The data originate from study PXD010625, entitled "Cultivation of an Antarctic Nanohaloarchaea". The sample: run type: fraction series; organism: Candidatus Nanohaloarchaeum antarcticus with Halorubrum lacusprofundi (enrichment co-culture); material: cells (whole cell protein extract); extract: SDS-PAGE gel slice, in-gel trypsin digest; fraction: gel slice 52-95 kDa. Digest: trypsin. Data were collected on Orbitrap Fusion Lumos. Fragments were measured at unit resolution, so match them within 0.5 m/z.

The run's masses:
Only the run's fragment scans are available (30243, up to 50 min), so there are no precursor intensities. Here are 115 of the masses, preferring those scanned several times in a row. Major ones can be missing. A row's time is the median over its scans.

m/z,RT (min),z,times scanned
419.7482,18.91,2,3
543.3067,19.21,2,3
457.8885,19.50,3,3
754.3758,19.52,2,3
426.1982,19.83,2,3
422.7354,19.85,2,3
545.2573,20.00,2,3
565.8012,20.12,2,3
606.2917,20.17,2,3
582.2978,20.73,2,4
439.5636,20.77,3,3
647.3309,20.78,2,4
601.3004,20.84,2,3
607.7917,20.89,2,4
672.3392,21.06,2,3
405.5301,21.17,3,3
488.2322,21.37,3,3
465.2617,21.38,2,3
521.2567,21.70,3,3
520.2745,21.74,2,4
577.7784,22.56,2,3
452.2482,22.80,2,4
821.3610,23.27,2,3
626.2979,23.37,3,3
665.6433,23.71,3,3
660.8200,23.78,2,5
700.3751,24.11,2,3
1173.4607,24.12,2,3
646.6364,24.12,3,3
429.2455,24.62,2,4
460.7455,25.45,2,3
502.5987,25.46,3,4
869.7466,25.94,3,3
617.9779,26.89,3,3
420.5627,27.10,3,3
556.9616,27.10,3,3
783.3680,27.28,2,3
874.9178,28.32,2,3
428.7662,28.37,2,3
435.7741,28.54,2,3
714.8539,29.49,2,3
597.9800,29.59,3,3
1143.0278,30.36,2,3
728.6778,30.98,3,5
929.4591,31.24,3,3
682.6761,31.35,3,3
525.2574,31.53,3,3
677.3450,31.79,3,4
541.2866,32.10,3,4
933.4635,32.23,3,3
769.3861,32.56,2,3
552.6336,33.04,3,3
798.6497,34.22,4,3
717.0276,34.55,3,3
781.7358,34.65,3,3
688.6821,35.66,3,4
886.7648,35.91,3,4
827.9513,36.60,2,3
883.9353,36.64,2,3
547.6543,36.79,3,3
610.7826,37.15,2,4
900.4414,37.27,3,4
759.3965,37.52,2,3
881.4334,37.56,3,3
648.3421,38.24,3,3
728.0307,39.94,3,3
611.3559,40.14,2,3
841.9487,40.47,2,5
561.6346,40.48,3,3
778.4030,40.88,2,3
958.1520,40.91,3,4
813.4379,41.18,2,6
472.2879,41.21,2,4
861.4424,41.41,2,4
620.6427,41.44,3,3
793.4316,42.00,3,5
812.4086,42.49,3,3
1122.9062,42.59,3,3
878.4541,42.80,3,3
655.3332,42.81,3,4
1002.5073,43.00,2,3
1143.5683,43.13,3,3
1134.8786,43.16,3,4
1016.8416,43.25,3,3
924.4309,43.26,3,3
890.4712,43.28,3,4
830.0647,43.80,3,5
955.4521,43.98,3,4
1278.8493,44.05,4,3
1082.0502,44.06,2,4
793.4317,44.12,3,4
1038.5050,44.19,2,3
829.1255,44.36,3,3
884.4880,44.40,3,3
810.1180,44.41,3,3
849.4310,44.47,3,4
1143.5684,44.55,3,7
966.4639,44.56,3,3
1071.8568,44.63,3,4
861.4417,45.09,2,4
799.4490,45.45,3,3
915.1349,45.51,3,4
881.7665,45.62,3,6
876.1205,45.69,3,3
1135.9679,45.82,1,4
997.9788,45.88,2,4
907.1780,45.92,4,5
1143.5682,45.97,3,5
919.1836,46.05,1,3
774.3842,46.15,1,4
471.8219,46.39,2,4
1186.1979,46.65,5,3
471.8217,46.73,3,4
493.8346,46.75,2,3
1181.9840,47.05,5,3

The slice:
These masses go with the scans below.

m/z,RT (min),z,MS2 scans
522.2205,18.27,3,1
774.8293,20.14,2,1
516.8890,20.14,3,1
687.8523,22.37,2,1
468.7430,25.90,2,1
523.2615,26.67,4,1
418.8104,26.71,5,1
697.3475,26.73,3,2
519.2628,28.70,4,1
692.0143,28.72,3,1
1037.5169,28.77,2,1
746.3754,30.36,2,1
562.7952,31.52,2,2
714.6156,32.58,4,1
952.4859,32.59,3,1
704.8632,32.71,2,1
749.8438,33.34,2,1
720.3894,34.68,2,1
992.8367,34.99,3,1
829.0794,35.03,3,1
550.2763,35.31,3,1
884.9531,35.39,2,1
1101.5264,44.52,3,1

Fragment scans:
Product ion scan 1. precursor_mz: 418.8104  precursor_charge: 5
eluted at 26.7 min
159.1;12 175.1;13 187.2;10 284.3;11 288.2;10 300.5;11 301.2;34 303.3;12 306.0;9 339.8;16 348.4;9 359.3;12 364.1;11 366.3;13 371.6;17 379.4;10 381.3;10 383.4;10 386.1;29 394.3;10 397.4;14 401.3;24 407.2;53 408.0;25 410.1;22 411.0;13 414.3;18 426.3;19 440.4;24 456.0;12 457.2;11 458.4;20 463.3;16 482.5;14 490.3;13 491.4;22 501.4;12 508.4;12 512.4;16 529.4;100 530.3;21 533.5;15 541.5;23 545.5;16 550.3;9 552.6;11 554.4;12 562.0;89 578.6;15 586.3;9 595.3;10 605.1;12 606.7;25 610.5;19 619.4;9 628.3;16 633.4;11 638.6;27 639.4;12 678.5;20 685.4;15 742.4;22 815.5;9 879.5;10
Assigned peaks: 175.1 y1, 288.2 y2, 301.2 b2, 359.3 y3, 407.2 y11(3+) or b7(2+), 414.3 b3, 440.4 y7(2+) or y4-H2O, 458.4 y4, 529.4 b4, 530.3 b4 isotope, 533.5 y9(2+), 562.0 y10(2+), 610.5 y11(2+), 628.3 b5, 685.4 b6, 742.4 y6, 879.5 y7
Candidates:
- YHLDVGEGPGSVHHM[+15.9949]VALR: almost certain

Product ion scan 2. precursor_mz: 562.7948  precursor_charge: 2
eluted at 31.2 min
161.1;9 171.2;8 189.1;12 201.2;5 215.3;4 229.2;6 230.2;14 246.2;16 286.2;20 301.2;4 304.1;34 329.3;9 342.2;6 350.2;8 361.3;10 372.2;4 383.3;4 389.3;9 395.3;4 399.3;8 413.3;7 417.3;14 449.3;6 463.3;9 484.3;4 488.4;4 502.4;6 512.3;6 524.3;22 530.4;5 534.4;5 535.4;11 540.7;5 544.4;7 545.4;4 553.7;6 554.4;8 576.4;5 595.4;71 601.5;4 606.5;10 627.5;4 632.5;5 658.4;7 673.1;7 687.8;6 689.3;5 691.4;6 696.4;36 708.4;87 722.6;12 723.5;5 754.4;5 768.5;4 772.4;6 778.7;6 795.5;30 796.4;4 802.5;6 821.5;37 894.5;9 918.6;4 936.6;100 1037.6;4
Assigned peaks: 161.1 a2, 171.2 b2-H2O, 189.1 b2, 229.2 y2-NH3, 246.2 y2, 286.2 b3-H2O, 304.1 b3, 361.3 y3, 389.3 a4, 399.3 b4-H2O, 417.3 b4, 502.4 a5, 512.3 b5-H2O, 524.3 y4, 530.4 b5, 595.4 y5, 601.5 b6, 691.4 y6-NH3, 708.4 y6, 821.5 y7, 918.6 y8-H2O, 936.6 y8, 1037.6 y9
Candidates:
- STDLLAYDVK: almost certain

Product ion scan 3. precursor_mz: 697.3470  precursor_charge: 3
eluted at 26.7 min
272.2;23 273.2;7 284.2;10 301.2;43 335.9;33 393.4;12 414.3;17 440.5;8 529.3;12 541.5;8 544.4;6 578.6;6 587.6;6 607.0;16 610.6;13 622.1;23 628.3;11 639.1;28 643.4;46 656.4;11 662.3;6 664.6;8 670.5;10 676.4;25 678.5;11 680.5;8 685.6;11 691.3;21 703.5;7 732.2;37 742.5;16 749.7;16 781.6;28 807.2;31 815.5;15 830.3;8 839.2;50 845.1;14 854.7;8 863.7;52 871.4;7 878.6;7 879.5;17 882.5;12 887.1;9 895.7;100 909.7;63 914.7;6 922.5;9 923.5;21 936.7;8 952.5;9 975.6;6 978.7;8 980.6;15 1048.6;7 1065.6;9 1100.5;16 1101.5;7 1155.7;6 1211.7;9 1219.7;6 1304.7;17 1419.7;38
The same neutral mass as scan 1, in a different charge state and at about the same time. Recurring here: that scan's b2, b3, b4, b5, b6, y6, y7 and y11(2+).
Assigned peaks: 301.2 b2, 414.3 b3, 529.3 b4, 610.6 y11(2+), 628.3 b5, 639.1 y12(2+), 643.4 y18(3+), 685.6 b6, 703.5 y13(2+), 732.2 y14(2+), 742.5 y6, 781.6 y15(2+), 839.2 y16(2+), 871.4 b8, 879.5 y7, 895.7 y17(2+), 978.7 y8, 1048.6 y9-NH3, 1065.6 y9, 1211.7 b12, 1219.7 y11
Candidates:
- YHLDVGEGPGSVHHM[+15.9949]VALR: almost certain

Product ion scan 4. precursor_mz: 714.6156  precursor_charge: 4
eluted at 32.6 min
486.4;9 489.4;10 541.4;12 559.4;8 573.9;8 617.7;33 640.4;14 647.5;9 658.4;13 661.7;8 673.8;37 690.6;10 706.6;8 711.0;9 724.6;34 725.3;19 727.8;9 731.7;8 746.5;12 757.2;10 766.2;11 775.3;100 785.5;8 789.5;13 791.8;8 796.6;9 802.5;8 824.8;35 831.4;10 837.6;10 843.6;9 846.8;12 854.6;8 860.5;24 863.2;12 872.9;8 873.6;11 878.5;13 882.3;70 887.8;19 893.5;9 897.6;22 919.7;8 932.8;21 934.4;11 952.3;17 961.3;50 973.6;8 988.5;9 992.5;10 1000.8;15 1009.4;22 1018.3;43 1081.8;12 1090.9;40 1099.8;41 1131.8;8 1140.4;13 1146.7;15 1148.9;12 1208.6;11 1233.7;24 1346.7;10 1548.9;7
Assigned peaks: 489.4 y3, 559.4 b6, 573.9 y9(2+), 617.7 y10(2+), 640.4 b7-H2O, 658.4 b7, 673.8 y11(2+), 724.6 y12(2+), 746.5 y5, 775.3 y13(2+), 824.8 y14(2+), 882.3 y15(2+), 932.8 y16(2+), 934.4 b19(2+), 961.3 y17(2+), 988.5 y7, 992.5 b10, 1018.3 y18(2+), 1099.8 y19(2+), 1146.7 y9, 1208.6 b12, 1233.7 y10, 1346.7 y11, 1548.9 y13
Candidates:
- ATEGSIVYNGTDVTTLSGTELKEWRK: almost certain

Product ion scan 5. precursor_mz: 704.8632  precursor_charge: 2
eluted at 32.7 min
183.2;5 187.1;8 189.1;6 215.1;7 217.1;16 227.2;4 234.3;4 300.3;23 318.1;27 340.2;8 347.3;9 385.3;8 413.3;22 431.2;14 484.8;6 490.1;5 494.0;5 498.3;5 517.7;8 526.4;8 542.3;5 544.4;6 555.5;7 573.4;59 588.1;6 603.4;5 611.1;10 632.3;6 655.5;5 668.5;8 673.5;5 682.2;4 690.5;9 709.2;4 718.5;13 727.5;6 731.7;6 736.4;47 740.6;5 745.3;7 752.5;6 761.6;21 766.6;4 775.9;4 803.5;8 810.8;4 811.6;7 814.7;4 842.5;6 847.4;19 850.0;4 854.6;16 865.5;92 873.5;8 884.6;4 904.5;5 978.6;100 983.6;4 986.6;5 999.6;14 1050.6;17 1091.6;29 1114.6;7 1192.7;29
Assigned peaks: 189.1 a2, 217.1 b2, 234.3 y2, 300.3 b3-H2O, 318.1 b3, 347.3 y3, 413.3 b4-H2O, 431.2 b4, 526.4 b5-H2O, 544.4 b5, 573.4 y5, 655.5 b6-H2O, 673.5 b6, 718.5 y6-H2O, 736.4 y6, 847.4 y7-H2O, 865.5 y7, 978.6 y8, 1091.6 y9, 1192.7 y10
Candidates:
- SETLIEYPELSK: almost certain

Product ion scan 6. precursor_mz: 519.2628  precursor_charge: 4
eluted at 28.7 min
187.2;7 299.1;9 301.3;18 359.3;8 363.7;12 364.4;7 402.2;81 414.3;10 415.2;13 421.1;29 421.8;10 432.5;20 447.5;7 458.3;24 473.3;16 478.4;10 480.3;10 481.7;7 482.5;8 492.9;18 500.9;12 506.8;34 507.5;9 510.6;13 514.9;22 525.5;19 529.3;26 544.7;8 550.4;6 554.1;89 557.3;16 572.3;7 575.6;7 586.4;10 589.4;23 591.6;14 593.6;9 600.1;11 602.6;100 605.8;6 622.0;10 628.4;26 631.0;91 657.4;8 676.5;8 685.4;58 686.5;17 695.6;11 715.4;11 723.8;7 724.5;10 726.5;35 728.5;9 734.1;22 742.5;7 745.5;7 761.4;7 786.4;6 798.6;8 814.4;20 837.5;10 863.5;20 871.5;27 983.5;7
Compared with scan 1, this peptide measures about 15.99 Da lighter. The peaks in common include that scan's b2, b3, b4, b5, b6, y3 and y4. Shifted by that mass, divided by the ion's charge: scan 1's y6 to 726.5, y7 to 863.5, y9(2+) to 525.5, y10(2+) to 554.1, y11(2+) to 602.6.
Assigned peaks: 301.3 b2, 359.3 y3, 402.2 y11(3+), 414.3 b3, 432.5 y7(2+), 458.3 y4, 514.9 prec-H2O(4+), 525.5 y9(2+), 529.3 b4, 554.1 y10(2+), 572.3 y5-NH3, 589.4 y5, 593.6 y11-H2O(2+), 602.6 y11(2+), 628.4 b5, 631.0 y12(2+), 657.4 a6, 685.4 b6, 686.5 b6 isotope, 695.6 y13(2+), 723.8 y14(2+), 726.5 y6, 786.4 a7, 814.4 b7, 863.5 y7, 871.5 b8
Candidates:
- YHLDVGEGPGSVHHMVALR: almost certain

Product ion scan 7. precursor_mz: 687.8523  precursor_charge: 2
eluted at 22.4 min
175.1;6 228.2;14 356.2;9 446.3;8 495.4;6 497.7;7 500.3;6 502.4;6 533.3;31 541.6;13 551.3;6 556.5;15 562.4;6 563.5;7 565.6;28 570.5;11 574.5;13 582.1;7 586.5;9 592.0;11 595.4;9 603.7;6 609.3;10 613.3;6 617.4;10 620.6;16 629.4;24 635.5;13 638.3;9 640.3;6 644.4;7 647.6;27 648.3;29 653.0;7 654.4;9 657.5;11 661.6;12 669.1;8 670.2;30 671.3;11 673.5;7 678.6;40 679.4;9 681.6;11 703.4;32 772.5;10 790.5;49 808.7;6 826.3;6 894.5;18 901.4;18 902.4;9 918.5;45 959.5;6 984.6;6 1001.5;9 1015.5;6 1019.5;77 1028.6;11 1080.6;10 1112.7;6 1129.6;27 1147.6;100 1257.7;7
Assigned peaks: 175.1 y1, 228.2 b2, 356.2 b3, 446.3 y4, 533.3 y5, 574.5 y11(2+), 629.4 y6-NH3 or y12-H2O(2+), 638.3 y12(2+), 644.4 a6, 654.4 b6-H2O, 678.6 prec-H2O(2+), 703.4 y7, 772.5 y8-H2O, 790.5 y8, 901.4 y9-NH3 or a9, 918.5 y9, 1001.5 y10-H2O, 1019.5 y10, 1129.6 y11-H2O, 1147.6 y11, 1257.7 y12-H2O
Candidates:
- VQQTQSGISAAER: almost certain

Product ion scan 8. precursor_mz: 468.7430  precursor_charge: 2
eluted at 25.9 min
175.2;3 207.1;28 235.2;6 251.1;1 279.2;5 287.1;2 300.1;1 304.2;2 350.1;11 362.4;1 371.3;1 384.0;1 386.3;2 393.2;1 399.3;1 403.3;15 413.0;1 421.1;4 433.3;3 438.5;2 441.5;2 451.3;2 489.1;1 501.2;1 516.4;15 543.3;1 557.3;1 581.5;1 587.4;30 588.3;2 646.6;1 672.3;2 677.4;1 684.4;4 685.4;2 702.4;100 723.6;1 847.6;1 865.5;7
Assigned peaks: 175.2 y1, 207.1 a2, 235.2 b2, 304.2 y2, 350.1 b3, 386.3 y3-NH3, 403.3 y3, 421.1 b4, 433.3 y7(2+), 516.4 y4, 587.4 y5, 588.3 y5 isotope, 684.4 y6-H2O, 702.4 y6, 865.5 y7
Candidates:
- AYDAIVER: almost certain

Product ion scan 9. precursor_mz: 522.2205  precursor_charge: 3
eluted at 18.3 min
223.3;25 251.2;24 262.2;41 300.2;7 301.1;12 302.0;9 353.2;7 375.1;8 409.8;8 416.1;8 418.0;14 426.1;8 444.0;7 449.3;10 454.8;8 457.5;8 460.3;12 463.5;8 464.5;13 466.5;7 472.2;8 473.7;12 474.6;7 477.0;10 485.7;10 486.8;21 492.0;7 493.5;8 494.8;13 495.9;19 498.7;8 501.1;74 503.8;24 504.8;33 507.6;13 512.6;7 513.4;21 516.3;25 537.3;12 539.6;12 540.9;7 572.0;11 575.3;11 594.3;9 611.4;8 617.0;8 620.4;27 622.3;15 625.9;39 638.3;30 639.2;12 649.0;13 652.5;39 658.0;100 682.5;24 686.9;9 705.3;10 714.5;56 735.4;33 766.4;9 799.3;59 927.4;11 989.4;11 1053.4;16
Assigned peaks: 223.3 a2, 251.2 b2, 262.2 y2, 464.5 y7(2+) or b12(3+), 516.3 prec-H2O(3+), 537.3 b5, 572.0 y9(2+), 622.3 y5-NH3, 638.3 b6, 652.5 b11(2+), 658.0 y11(2+), 686.9 b12-H2O(2+), 714.5 y12(2+), 766.4 b7, 799.3 y6, 927.4 y7
Candidates:
- HIGDNTKC[+57.0215]DM[+15.9949]DSR: almost certain

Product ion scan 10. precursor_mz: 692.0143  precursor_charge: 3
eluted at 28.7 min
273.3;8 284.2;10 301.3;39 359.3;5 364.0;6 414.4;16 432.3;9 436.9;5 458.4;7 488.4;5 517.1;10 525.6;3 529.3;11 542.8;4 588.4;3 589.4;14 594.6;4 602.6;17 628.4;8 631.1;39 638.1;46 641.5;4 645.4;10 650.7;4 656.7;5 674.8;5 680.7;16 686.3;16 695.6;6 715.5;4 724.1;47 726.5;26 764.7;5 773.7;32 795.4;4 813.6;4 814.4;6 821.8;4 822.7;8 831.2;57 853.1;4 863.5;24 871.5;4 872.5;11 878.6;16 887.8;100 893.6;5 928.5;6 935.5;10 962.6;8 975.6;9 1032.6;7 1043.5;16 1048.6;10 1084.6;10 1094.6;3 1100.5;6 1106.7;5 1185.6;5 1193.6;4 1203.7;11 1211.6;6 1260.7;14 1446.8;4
Same neutral mass as scan 6, in a different charge state and at about the same time. The peaks in common include that scan's y6, y7, y7(2+), y9(2+), y11(2+), y12(2+), y13(2+) and y14(2+).
Assigned peaks: 273.3 a2, 284.2 b2-NH3, 301.3 b2, 359.3 y3, 414.4 b3, 432.3 y7(2+), 458.4 y4, 525.6 y9(2+), 529.3 b4, 589.4 y5, 602.6 y11(2+), 628.4 b5, 631.1 y12(2+), 638.1 y18(3+), 674.8 b13(2+), 686.3 prec-H2O(3+), 695.6 y13(2+), 724.1 y14(2+), 726.5 y6, 773.7 y15(2+), 814.4 b7, 831.2 y16(2+), 863.5 y7, 871.5 b8, 878.6 y17-H2O(2+), 887.8 y17(2+), 962.6 y8, 1032.6 y9-NH3, 1084.6 a11, 1094.6 b11-H2O, 1106.7 y10, 1193.6 b12-H2O, 1203.7 y11, 1211.6 b12, 1260.7 y12, 1446.8 y14
Candidates:
- YHLDVGEGPGSVHHMVALR: almost certain

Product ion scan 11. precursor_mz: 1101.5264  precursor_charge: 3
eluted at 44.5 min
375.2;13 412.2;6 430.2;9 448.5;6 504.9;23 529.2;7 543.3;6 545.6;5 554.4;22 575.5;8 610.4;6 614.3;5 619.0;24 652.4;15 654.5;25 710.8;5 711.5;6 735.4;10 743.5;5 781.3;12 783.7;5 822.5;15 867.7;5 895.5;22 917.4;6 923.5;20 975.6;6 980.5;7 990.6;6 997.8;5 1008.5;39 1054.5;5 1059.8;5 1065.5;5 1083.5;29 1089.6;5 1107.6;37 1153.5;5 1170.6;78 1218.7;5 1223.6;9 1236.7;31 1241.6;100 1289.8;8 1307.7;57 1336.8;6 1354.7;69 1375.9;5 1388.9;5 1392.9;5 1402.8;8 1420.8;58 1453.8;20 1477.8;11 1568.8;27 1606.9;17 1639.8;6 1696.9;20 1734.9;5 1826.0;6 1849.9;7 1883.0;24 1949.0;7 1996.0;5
Assigned peaks: 375.2 y3, 448.5 b8(2+), 504.9 b9(2+), 554.4 b10(2+), 575.5 y5, 619.0 b11(2+), 652.4 b6, 654.5 b12(2+), 735.4 y6, 781.3 b7, 822.5 y7, 895.5 b8, 923.5 y8, 980.5 a9, 990.6 b9-H2O, 1008.5 b9, 1065.5 y9-H2O, 1083.5 y9, 1107.6 b10, 1153.5 y10-NH3, 1170.6 y10, 1218.7 b11-H2O, 1223.6 y11-H2O, 1236.7 b11, 1241.6 y11, 1289.8 b12-H2O, 1307.7 b12, 1336.8 y12-H2O, 1354.7 y12, 1375.9 y26(2+), 1392.9 a13, 1402.8 b13-H2O, 1420.8 b13, 1453.8 y13, 1477.8 b14, 1568.8 y14, 1606.9 b15, 1639.8 y15, 1696.9 y16, 1734.9 b17, 1826.0 y17, 1849.9 b18, 1883.0 y18, 1949.0 b19, 1996.0 y19
Candidates:
- HAETNVENLVEAIGEGADVIASC[+57.0215]TSC[+57.0215]SLSLR: almost certain

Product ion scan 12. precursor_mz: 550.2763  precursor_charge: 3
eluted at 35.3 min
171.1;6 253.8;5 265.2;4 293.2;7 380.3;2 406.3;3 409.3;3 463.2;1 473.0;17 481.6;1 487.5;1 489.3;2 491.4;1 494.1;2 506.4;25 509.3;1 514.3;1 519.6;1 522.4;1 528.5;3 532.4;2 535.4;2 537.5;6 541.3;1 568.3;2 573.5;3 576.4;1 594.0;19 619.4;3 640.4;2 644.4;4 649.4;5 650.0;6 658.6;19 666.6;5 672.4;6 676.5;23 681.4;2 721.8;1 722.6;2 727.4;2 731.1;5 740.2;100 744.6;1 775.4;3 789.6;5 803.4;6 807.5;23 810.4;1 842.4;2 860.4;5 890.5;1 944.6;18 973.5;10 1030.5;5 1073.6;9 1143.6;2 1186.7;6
Assigned peaks: 171.1 b2, 253.8 y4(2+), 409.3 y3, 473.0 y8(2+), 506.4 y4, 537.5 y9(2+), 576.4 b5, 594.0 y10(2+), 619.4 y5, 649.4 y11-H2O(2+), 658.6 y11(2+), 676.5 y6, 731.1 y12-H2O(2+), 740.2 y12(2+), 789.6 y13(2+), 807.5 y7, 842.4 b7, 944.6 y8, 973.5 b8, 1030.5 b9, 1073.6 y9, 1143.6 b10, 1186.7 y10
Candidates:
- AVYELEHMGLPFSR: almost certain

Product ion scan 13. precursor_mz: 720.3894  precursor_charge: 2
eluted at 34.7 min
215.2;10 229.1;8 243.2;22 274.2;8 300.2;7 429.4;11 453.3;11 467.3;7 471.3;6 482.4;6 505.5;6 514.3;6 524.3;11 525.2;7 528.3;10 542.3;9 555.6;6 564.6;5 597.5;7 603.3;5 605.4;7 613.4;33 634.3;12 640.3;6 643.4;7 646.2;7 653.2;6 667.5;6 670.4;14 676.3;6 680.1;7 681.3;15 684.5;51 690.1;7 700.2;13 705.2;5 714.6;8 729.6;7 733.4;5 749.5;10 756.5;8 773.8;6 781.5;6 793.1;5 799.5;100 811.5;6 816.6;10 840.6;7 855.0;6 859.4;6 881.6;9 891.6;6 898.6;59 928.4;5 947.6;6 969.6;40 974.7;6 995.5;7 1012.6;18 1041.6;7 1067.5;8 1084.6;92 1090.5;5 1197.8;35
Assigned peaks: 215.2 a2, 243.2 b2, 274.2 y2, 453.3 b4-H2O, 471.3 b4, 514.3 a5, 524.3 b5-H2O, 542.3 b5, 613.4 y5, 667.5 y6-NH3, 684.5 y6, 756.5 b7, 781.5 y7-H2O, 799.5 y7, 898.6 y8, 969.6 y9, 1067.5 y10-NH3, 1084.6 y10, 1197.8 y11
Candidates:
- Q[+0.9840]LIDAVDAPIEVR: almost certain

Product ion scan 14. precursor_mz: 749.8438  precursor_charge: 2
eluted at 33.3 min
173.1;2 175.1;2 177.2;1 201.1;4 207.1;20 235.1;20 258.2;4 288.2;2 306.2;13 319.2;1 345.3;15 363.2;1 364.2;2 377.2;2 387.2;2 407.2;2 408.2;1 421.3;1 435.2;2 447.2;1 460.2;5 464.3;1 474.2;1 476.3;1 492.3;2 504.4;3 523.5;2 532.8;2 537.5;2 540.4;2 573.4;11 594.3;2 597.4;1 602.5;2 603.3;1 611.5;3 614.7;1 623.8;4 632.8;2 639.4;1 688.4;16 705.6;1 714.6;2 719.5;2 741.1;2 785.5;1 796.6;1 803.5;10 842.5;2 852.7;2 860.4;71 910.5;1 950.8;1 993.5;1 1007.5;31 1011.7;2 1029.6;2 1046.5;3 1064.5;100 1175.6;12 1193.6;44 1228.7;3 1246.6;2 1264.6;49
Assigned peaks: 207.1 a2, 235.1 b2, 306.2 b3, 345.3 y3, 407.2 a4, 435.2 b4, 460.2 y4, 504.4 y9(2+), 573.4 y5, 611.5 a6, 623.8 y12-H2O(2+), 688.4 y6, 741.1 prec-H2O(2+), 803.5 y7, 860.4 y8, 1007.5 y9, 1046.5 y10-H2O, 1064.5 y10, 1175.6 y11-H2O, 1193.6 y11, 1246.6 y12-H2O, 1264.6 y12
Candidates:
- AYAEGFGDDLDGLR: almost certain

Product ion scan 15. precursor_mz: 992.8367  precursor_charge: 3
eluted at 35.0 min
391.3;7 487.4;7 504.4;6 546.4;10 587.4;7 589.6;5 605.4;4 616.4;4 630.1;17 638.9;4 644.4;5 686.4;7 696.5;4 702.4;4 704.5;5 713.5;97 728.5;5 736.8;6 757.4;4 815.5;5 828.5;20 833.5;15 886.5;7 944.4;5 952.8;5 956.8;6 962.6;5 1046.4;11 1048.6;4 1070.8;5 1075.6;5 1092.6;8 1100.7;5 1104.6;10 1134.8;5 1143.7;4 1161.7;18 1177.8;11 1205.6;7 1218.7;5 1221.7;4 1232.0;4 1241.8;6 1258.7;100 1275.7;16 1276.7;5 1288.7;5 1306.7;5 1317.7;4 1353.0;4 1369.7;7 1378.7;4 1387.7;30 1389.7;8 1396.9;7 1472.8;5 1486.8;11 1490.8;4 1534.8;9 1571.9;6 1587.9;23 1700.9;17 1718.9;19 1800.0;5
Assigned peaks: 487.4 y5, 616.4 y6, 630.1 y12(2+) or b13-H2O(2+), 638.9 b13(2+), 644.4 b7, 686.4 b14-H2O(2+), 696.5 y7-NH3, 713.5 y7, 757.4 b8, 828.5 y8, 886.5 b9, 1046.4 y20(2+), 1104.6 y10, 1143.7 y11-H2O, 1161.7 y11, 1177.8 b12, 1232.0 y23(2+), 1258.7 y12, 1276.7 b13, 1369.7 y13-H2O, 1387.7 y13, 1389.7 b14, 1396.9 y27(2+), 1472.8 b15-H2O, 1486.8 y14, 1490.8 b15, 1571.9 b16-H2O, 1587.9 y15, 1700.9 y16, 1718.9 b17, 1800.0 y17
Candidates:
- LASGGEELEPGHVITVEPGLYDPEVGGVR: almost certain

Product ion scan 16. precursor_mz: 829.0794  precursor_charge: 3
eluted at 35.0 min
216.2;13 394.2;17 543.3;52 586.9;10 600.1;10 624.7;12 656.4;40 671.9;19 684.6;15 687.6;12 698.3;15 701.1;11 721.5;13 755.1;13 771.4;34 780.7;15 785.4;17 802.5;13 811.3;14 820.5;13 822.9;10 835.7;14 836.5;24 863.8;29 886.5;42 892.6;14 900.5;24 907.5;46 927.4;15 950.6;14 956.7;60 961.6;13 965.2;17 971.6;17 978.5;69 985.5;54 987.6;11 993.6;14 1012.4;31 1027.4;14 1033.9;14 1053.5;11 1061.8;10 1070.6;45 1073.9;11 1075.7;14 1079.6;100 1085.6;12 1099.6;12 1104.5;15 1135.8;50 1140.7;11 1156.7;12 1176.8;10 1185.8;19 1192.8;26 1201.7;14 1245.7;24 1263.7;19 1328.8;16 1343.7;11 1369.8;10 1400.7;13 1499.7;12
Assigned peaks: 216.2 b2, 543.3 y5, 656.4 y6, 701.1 b13(2+), 771.4 y7, 822.9 prec-H2O(3+), 863.8 y16(2+), 886.5 y8, 956.7 y18(2+), 971.6 b18(2+), 985.5 y9, 1070.6 y20(2+), 1075.7 b20-H2O(2+), 1176.8 y22-H2O(2+), 1185.8 y22(2+), 1400.7 b13, 1499.7 b14
Candidates:
- NTEDLGELRVSDAVVDDLPEAAR isolated at M+1: almost certain

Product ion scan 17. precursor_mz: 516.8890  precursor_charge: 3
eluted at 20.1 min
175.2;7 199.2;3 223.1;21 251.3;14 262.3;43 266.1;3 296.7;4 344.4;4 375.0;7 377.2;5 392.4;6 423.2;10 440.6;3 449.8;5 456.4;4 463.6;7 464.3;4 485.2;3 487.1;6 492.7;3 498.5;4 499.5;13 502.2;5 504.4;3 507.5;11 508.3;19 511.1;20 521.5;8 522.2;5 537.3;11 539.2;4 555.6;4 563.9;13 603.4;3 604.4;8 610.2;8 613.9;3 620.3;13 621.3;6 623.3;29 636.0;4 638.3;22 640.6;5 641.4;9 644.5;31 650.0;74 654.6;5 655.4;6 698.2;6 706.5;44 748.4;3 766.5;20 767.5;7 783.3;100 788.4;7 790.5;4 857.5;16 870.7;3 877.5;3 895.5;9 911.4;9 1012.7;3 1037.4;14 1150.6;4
Relative to scan 9, this peptide measures about 15.99 Da lighter. Shared peaks include scan 9's b2, b5, b6, b7 and y2. Moved by the same mass, divided by the ion's charge: that scan's b11(2+) to 644.5, y6 to 783.3, y7 to 911.4, y9(2+) to 563.9, y11(2+) to 650.0.
Assigned peaks: 175.2 y1, 223.1 a2, 251.3 b2, 262.3 y2, 377.2 y3, 392.4 y6(2+), 423.2 b4, 456.4 y7(2+), 508.3 y4, 511.1 prec-H2O(3+), 521.5 b9(2+), 537.3 b5, 563.9 y9(2+), 620.3 b6-H2O, 623.3 y5, 638.3 b6, 644.5 b11(2+), 650.0 y11(2+), 706.5 y12(2+), 748.4 b7-H2O, 766.5 b7, 767.5 b7 isotope, 783.3 y6, 911.4 y7
Candidates:
- HIGDNTKC[+57.0215]DMDSR: almost certain

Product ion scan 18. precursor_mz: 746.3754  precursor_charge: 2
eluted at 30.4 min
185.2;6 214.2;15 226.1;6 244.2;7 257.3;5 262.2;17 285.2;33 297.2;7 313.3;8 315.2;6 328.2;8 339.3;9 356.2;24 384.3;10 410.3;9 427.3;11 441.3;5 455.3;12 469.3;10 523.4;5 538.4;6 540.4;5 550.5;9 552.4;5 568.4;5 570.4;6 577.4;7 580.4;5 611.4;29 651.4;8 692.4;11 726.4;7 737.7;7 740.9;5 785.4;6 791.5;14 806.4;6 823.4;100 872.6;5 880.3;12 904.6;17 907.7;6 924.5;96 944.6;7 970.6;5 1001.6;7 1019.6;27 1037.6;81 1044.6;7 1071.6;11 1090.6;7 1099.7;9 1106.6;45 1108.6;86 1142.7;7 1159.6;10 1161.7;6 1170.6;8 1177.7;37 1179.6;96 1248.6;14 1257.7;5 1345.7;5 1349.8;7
Assigned peaks: 214.2 b3, 244.2 y2-H2O, 262.2 y2, 285.2 a4, 313.3 b4, 356.2 a5, 384.3 b5, 427.3 a6, 455.3 b6, 540.4 a7, 550.5 b7-H2O, 568.4 b7, 611.4 y5, 651.4 b8-H2O, 726.4 y6, 806.4 y7-NH3, 823.4 y7, 924.5 y8, 1019.6 y9-H2O, 1037.6 y9, 1044.6 b11, 1090.6 y10-H2O, 1108.6 y10, 1161.7 y11-H2O, 1179.6 y11
Candidates:
- VGGVAALTPDYADSR: almost certain

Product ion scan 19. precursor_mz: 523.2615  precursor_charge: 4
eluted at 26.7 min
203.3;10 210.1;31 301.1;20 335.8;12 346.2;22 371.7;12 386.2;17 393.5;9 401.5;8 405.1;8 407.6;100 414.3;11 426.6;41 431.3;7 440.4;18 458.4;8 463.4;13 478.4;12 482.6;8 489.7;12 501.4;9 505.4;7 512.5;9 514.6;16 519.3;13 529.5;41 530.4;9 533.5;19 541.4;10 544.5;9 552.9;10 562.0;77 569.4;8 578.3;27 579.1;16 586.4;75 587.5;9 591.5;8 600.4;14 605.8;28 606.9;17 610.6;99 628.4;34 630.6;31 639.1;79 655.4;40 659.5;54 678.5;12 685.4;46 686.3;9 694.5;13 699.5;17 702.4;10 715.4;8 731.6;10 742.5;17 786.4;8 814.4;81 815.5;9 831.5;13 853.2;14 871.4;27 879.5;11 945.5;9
The same neutral mass as scan 1, at another charge and at about the same time. Shared peaks include scan 1's b5, b6, y4, y6, y7, y9(2+), y10(2+) and y11(2+).
Assigned peaks: 301.1 b2, 386.2 a3, 407.6 y11(3+) or b7(2+), 414.3 b3, 426.6 y12(3+), 431.3 y7-H2O(2+), 440.4 y7(2+) or y4-H2O, 458.4 y4, 533.5 y9(2+), 562.0 y10(2+), 600.4 a5, 610.6 y11(2+), 628.4 b5, 639.1 y12(2+), 685.4 b6, 686.3 b6 isotope, 742.5 y6, 786.4 a7, 814.4 b7, 815.5 b7 isotope, 871.4 b8, 879.5 y7
Candidates:
- YHLDVGEGPGSVHHM[+15.9949]VALR: almost certain

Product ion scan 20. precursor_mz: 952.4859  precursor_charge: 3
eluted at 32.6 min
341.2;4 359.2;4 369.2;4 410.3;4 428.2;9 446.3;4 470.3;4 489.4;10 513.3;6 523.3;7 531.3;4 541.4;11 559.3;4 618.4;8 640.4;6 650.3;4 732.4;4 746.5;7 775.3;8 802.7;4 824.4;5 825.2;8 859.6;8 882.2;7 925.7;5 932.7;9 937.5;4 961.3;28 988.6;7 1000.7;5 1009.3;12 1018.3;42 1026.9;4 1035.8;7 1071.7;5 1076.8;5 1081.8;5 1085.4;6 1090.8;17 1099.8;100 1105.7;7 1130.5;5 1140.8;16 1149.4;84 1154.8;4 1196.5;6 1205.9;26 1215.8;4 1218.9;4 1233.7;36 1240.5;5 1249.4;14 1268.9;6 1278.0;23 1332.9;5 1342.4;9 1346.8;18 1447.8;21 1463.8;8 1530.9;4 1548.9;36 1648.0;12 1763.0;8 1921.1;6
Same neutral mass as scan 4, at another charge and at about the same time. Recurring here: scan 4's y11, y13, y14(2+), y15(2+), y16(2+), y17(2+), y18(2+) and y19(2+).
Assigned peaks: 341.2 b4-H2O, 359.2 b4, 428.2 b5-H2O, 446.3 b5, 489.4 y3, 531.3 a6, 541.4 b6-H2O, 559.3 b6, 618.4 y4, 640.4 b7-H2O, 746.5 y5, 824.4 y14(2+), 859.6 y6, 882.2 y15(2+), 925.7 b19-H2O(2+), 932.7 y16(2+), 961.3 y17(2+), 988.6 y7, 1009.3 y18-H2O(2+), 1018.3 y18(2+), 1071.7 y8-H2O, 1090.8 y19-H2O(2+), 1099.8 y19(2+), 1149.4 y20(2+), 1205.9 y21(2+), 1215.8 y10-H2O, 1233.7 y10, 1249.4 y22(2+), 1278.0 y23(2+), 1342.4 y24(2+), 1346.8 y11, 1447.8 y12, 1530.9 y13-H2O, 1548.9 y13, 1648.0 y14, 1763.0 y15, 1921.1 y17
Candidates:
- ATEGSIVYNGTDVTTLSGTELKEWRK: almost certain

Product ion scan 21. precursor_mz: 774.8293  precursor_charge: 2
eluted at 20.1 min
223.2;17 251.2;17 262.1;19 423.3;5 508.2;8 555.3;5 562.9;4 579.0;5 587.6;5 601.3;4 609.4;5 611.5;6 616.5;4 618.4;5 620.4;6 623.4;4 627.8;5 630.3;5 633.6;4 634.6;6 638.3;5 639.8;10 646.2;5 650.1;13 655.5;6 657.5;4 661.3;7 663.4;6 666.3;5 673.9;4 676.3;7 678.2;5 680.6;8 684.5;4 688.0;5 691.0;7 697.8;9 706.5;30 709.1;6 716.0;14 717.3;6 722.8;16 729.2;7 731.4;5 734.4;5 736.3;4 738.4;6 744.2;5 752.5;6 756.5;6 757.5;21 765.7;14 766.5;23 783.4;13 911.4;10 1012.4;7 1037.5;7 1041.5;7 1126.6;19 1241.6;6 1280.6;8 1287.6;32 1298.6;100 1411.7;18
The same neutral mass as scan 17, at another charge and at about the same time. The peaks in common include that scan's b6, y2, y4, y5, y6, y7, y11(2+) and y12(2+).
Assigned peaks: 223.2 a2, 251.2 b2, 262.1 y2, 423.3 b4, 508.2 y4, 620.4 b6-H2O, 623.4 y5, 638.3 b6, 650.1 y11(2+), 706.5 y12(2+), 765.7 prec-H2O(2+), 783.4 y6, 911.4 y7, 1012.4 y8, 1041.5 b9, 1126.6 y9, 1241.6 y10, 1280.6 y11-H2O, 1287.6 b11, 1298.6 y11, 1411.7 y12
Candidates:
- HIGDNTKC[+57.0215]DMDSR: almost certain

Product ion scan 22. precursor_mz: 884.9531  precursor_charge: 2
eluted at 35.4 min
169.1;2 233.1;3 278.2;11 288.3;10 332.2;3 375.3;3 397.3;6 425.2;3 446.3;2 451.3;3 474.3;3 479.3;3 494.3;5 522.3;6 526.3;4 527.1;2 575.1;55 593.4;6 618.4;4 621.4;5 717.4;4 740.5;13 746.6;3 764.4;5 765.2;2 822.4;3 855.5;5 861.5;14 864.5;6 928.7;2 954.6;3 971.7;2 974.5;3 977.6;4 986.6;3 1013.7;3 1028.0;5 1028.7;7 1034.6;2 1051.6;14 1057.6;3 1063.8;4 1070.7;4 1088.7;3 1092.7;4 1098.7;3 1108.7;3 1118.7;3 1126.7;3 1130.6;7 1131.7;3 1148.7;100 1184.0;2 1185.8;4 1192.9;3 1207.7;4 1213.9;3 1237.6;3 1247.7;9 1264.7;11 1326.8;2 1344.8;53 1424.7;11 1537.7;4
Assigned peaks: 278.2 b3, 288.3 y2, 397.3 a4, 425.2 b4, 494.3 a5, 526.3 y9(2+), 575.1 y10(2+), 593.4 a6, 621.4 b6, 740.5 y6, 746.6 y13(2+), 855.5 y7, 954.6 y8, 1034.6 y9-NH3, 1051.6 y9, 1088.7 a11, 1130.6 y10-H2O, 1148.7 y10, 1247.7 y11, 1326.8 y12-H2O, 1344.8 y12
Candidates:
- GGYFPVPPVDSLHDLR: almost certain

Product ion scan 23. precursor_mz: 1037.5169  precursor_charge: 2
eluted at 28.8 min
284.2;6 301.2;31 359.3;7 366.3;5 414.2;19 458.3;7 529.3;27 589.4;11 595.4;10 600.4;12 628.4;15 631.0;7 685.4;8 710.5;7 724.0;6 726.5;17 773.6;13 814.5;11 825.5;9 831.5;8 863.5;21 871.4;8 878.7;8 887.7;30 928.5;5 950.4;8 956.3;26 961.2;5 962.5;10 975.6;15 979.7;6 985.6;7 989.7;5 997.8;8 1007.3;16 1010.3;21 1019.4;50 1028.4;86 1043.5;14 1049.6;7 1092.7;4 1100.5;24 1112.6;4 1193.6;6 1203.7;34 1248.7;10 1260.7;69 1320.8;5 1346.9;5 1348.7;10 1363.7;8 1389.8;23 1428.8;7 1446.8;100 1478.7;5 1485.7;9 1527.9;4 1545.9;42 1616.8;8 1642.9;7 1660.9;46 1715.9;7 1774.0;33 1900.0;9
The same neutral mass as scan 10, in a different charge state and at about the same time. Shared peaks include that scan's y8, y11, y12, y12(2+), y14, y14(2+), y15(2+) and y17(2+).
Assigned peaks: 284.2 b2-NH3, 301.2 b2, 359.3 y3, 414.2 b3, 458.3 y4, 529.3 b4, 589.4 y5, 600.4 a5, 628.4 b5, 631.0 y12(2+), 685.4 b6, 724.0 y14(2+), 726.5 y6, 773.6 y15(2+), 814.5 b7, 863.5 y7, 871.4 b8, 878.7 y17-H2O(2+), 887.7 y17(2+), 950.4 b9-H2O or b18(2+), 956.3 y18(2+), 962.5 y8, 1028.4 prec-H2O(2+), 1049.6 y9, 1112.6 b11, 1193.6 b12-H2O, 1203.7 y11, 1260.7 y12, 1320.8 a13, 1348.7 b13, 1389.8 y13, 1428.8 y14-H2O, 1446.8 y14, 1485.7 b14, 1527.9 y15-H2O, 1545.9 y15, 1616.8 b15, 1642.9 y16-H2O, 1660.9 y16, 1715.9 b16, 1774.0 y17, 1900.0 b18
Candidates:
- YHLDVGEGPGSVHHMVALR: almost certain

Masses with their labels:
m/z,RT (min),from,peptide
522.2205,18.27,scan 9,HIGDNTKC[+57.0215]DM[+15.9949]DSR
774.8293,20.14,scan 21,HIGDNTKC[+57.0215]DMDSR
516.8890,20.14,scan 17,HIGDNTKC[+57.0215]DMDSR
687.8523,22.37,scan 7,VQQTQSGISAAER
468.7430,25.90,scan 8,AYDAIVER
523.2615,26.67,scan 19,YHLDVGEGPGSVHHM[+15.9949]VALR
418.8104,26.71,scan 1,YHLDVGEGPGSVHHM[+15.9949]VALR
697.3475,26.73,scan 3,YHLDVGEGPGSVHHM[+15.9949]VALR
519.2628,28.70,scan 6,YHLDVGEGPGSVHHMVALR
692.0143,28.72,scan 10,YHLDVGEGPGSVHHMVALR
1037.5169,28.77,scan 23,YHLDVGEGPGSVHHMVALR
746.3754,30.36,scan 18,VGGVAALTPDYADSR
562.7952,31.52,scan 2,STDLLAYDVK
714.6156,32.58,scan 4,ATEGSIVYNGTDVTTLSGTELKEWRK
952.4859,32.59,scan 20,ATEGSIVYNGTDVTTLSGTELKEWRK
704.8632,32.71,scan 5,SETLIEYPELSK
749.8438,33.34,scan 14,AYAEGFGDDLDGLR
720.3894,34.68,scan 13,Q[+0.9840]LIDAVDAPIEVR
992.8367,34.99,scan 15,LASGGEELEPGHVITVEPGLYDPEVGGVR
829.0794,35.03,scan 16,NTEDLGELRVSDAVVDDLPEAAR isolated at M+1
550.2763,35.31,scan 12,AVYELEHMGLPFSR
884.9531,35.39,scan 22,GGYFPVPPVDSLHDLR
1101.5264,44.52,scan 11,HAETNVENLVEAIGEGADVIASC[+57.0215]TSC[+57.0215]SLSLR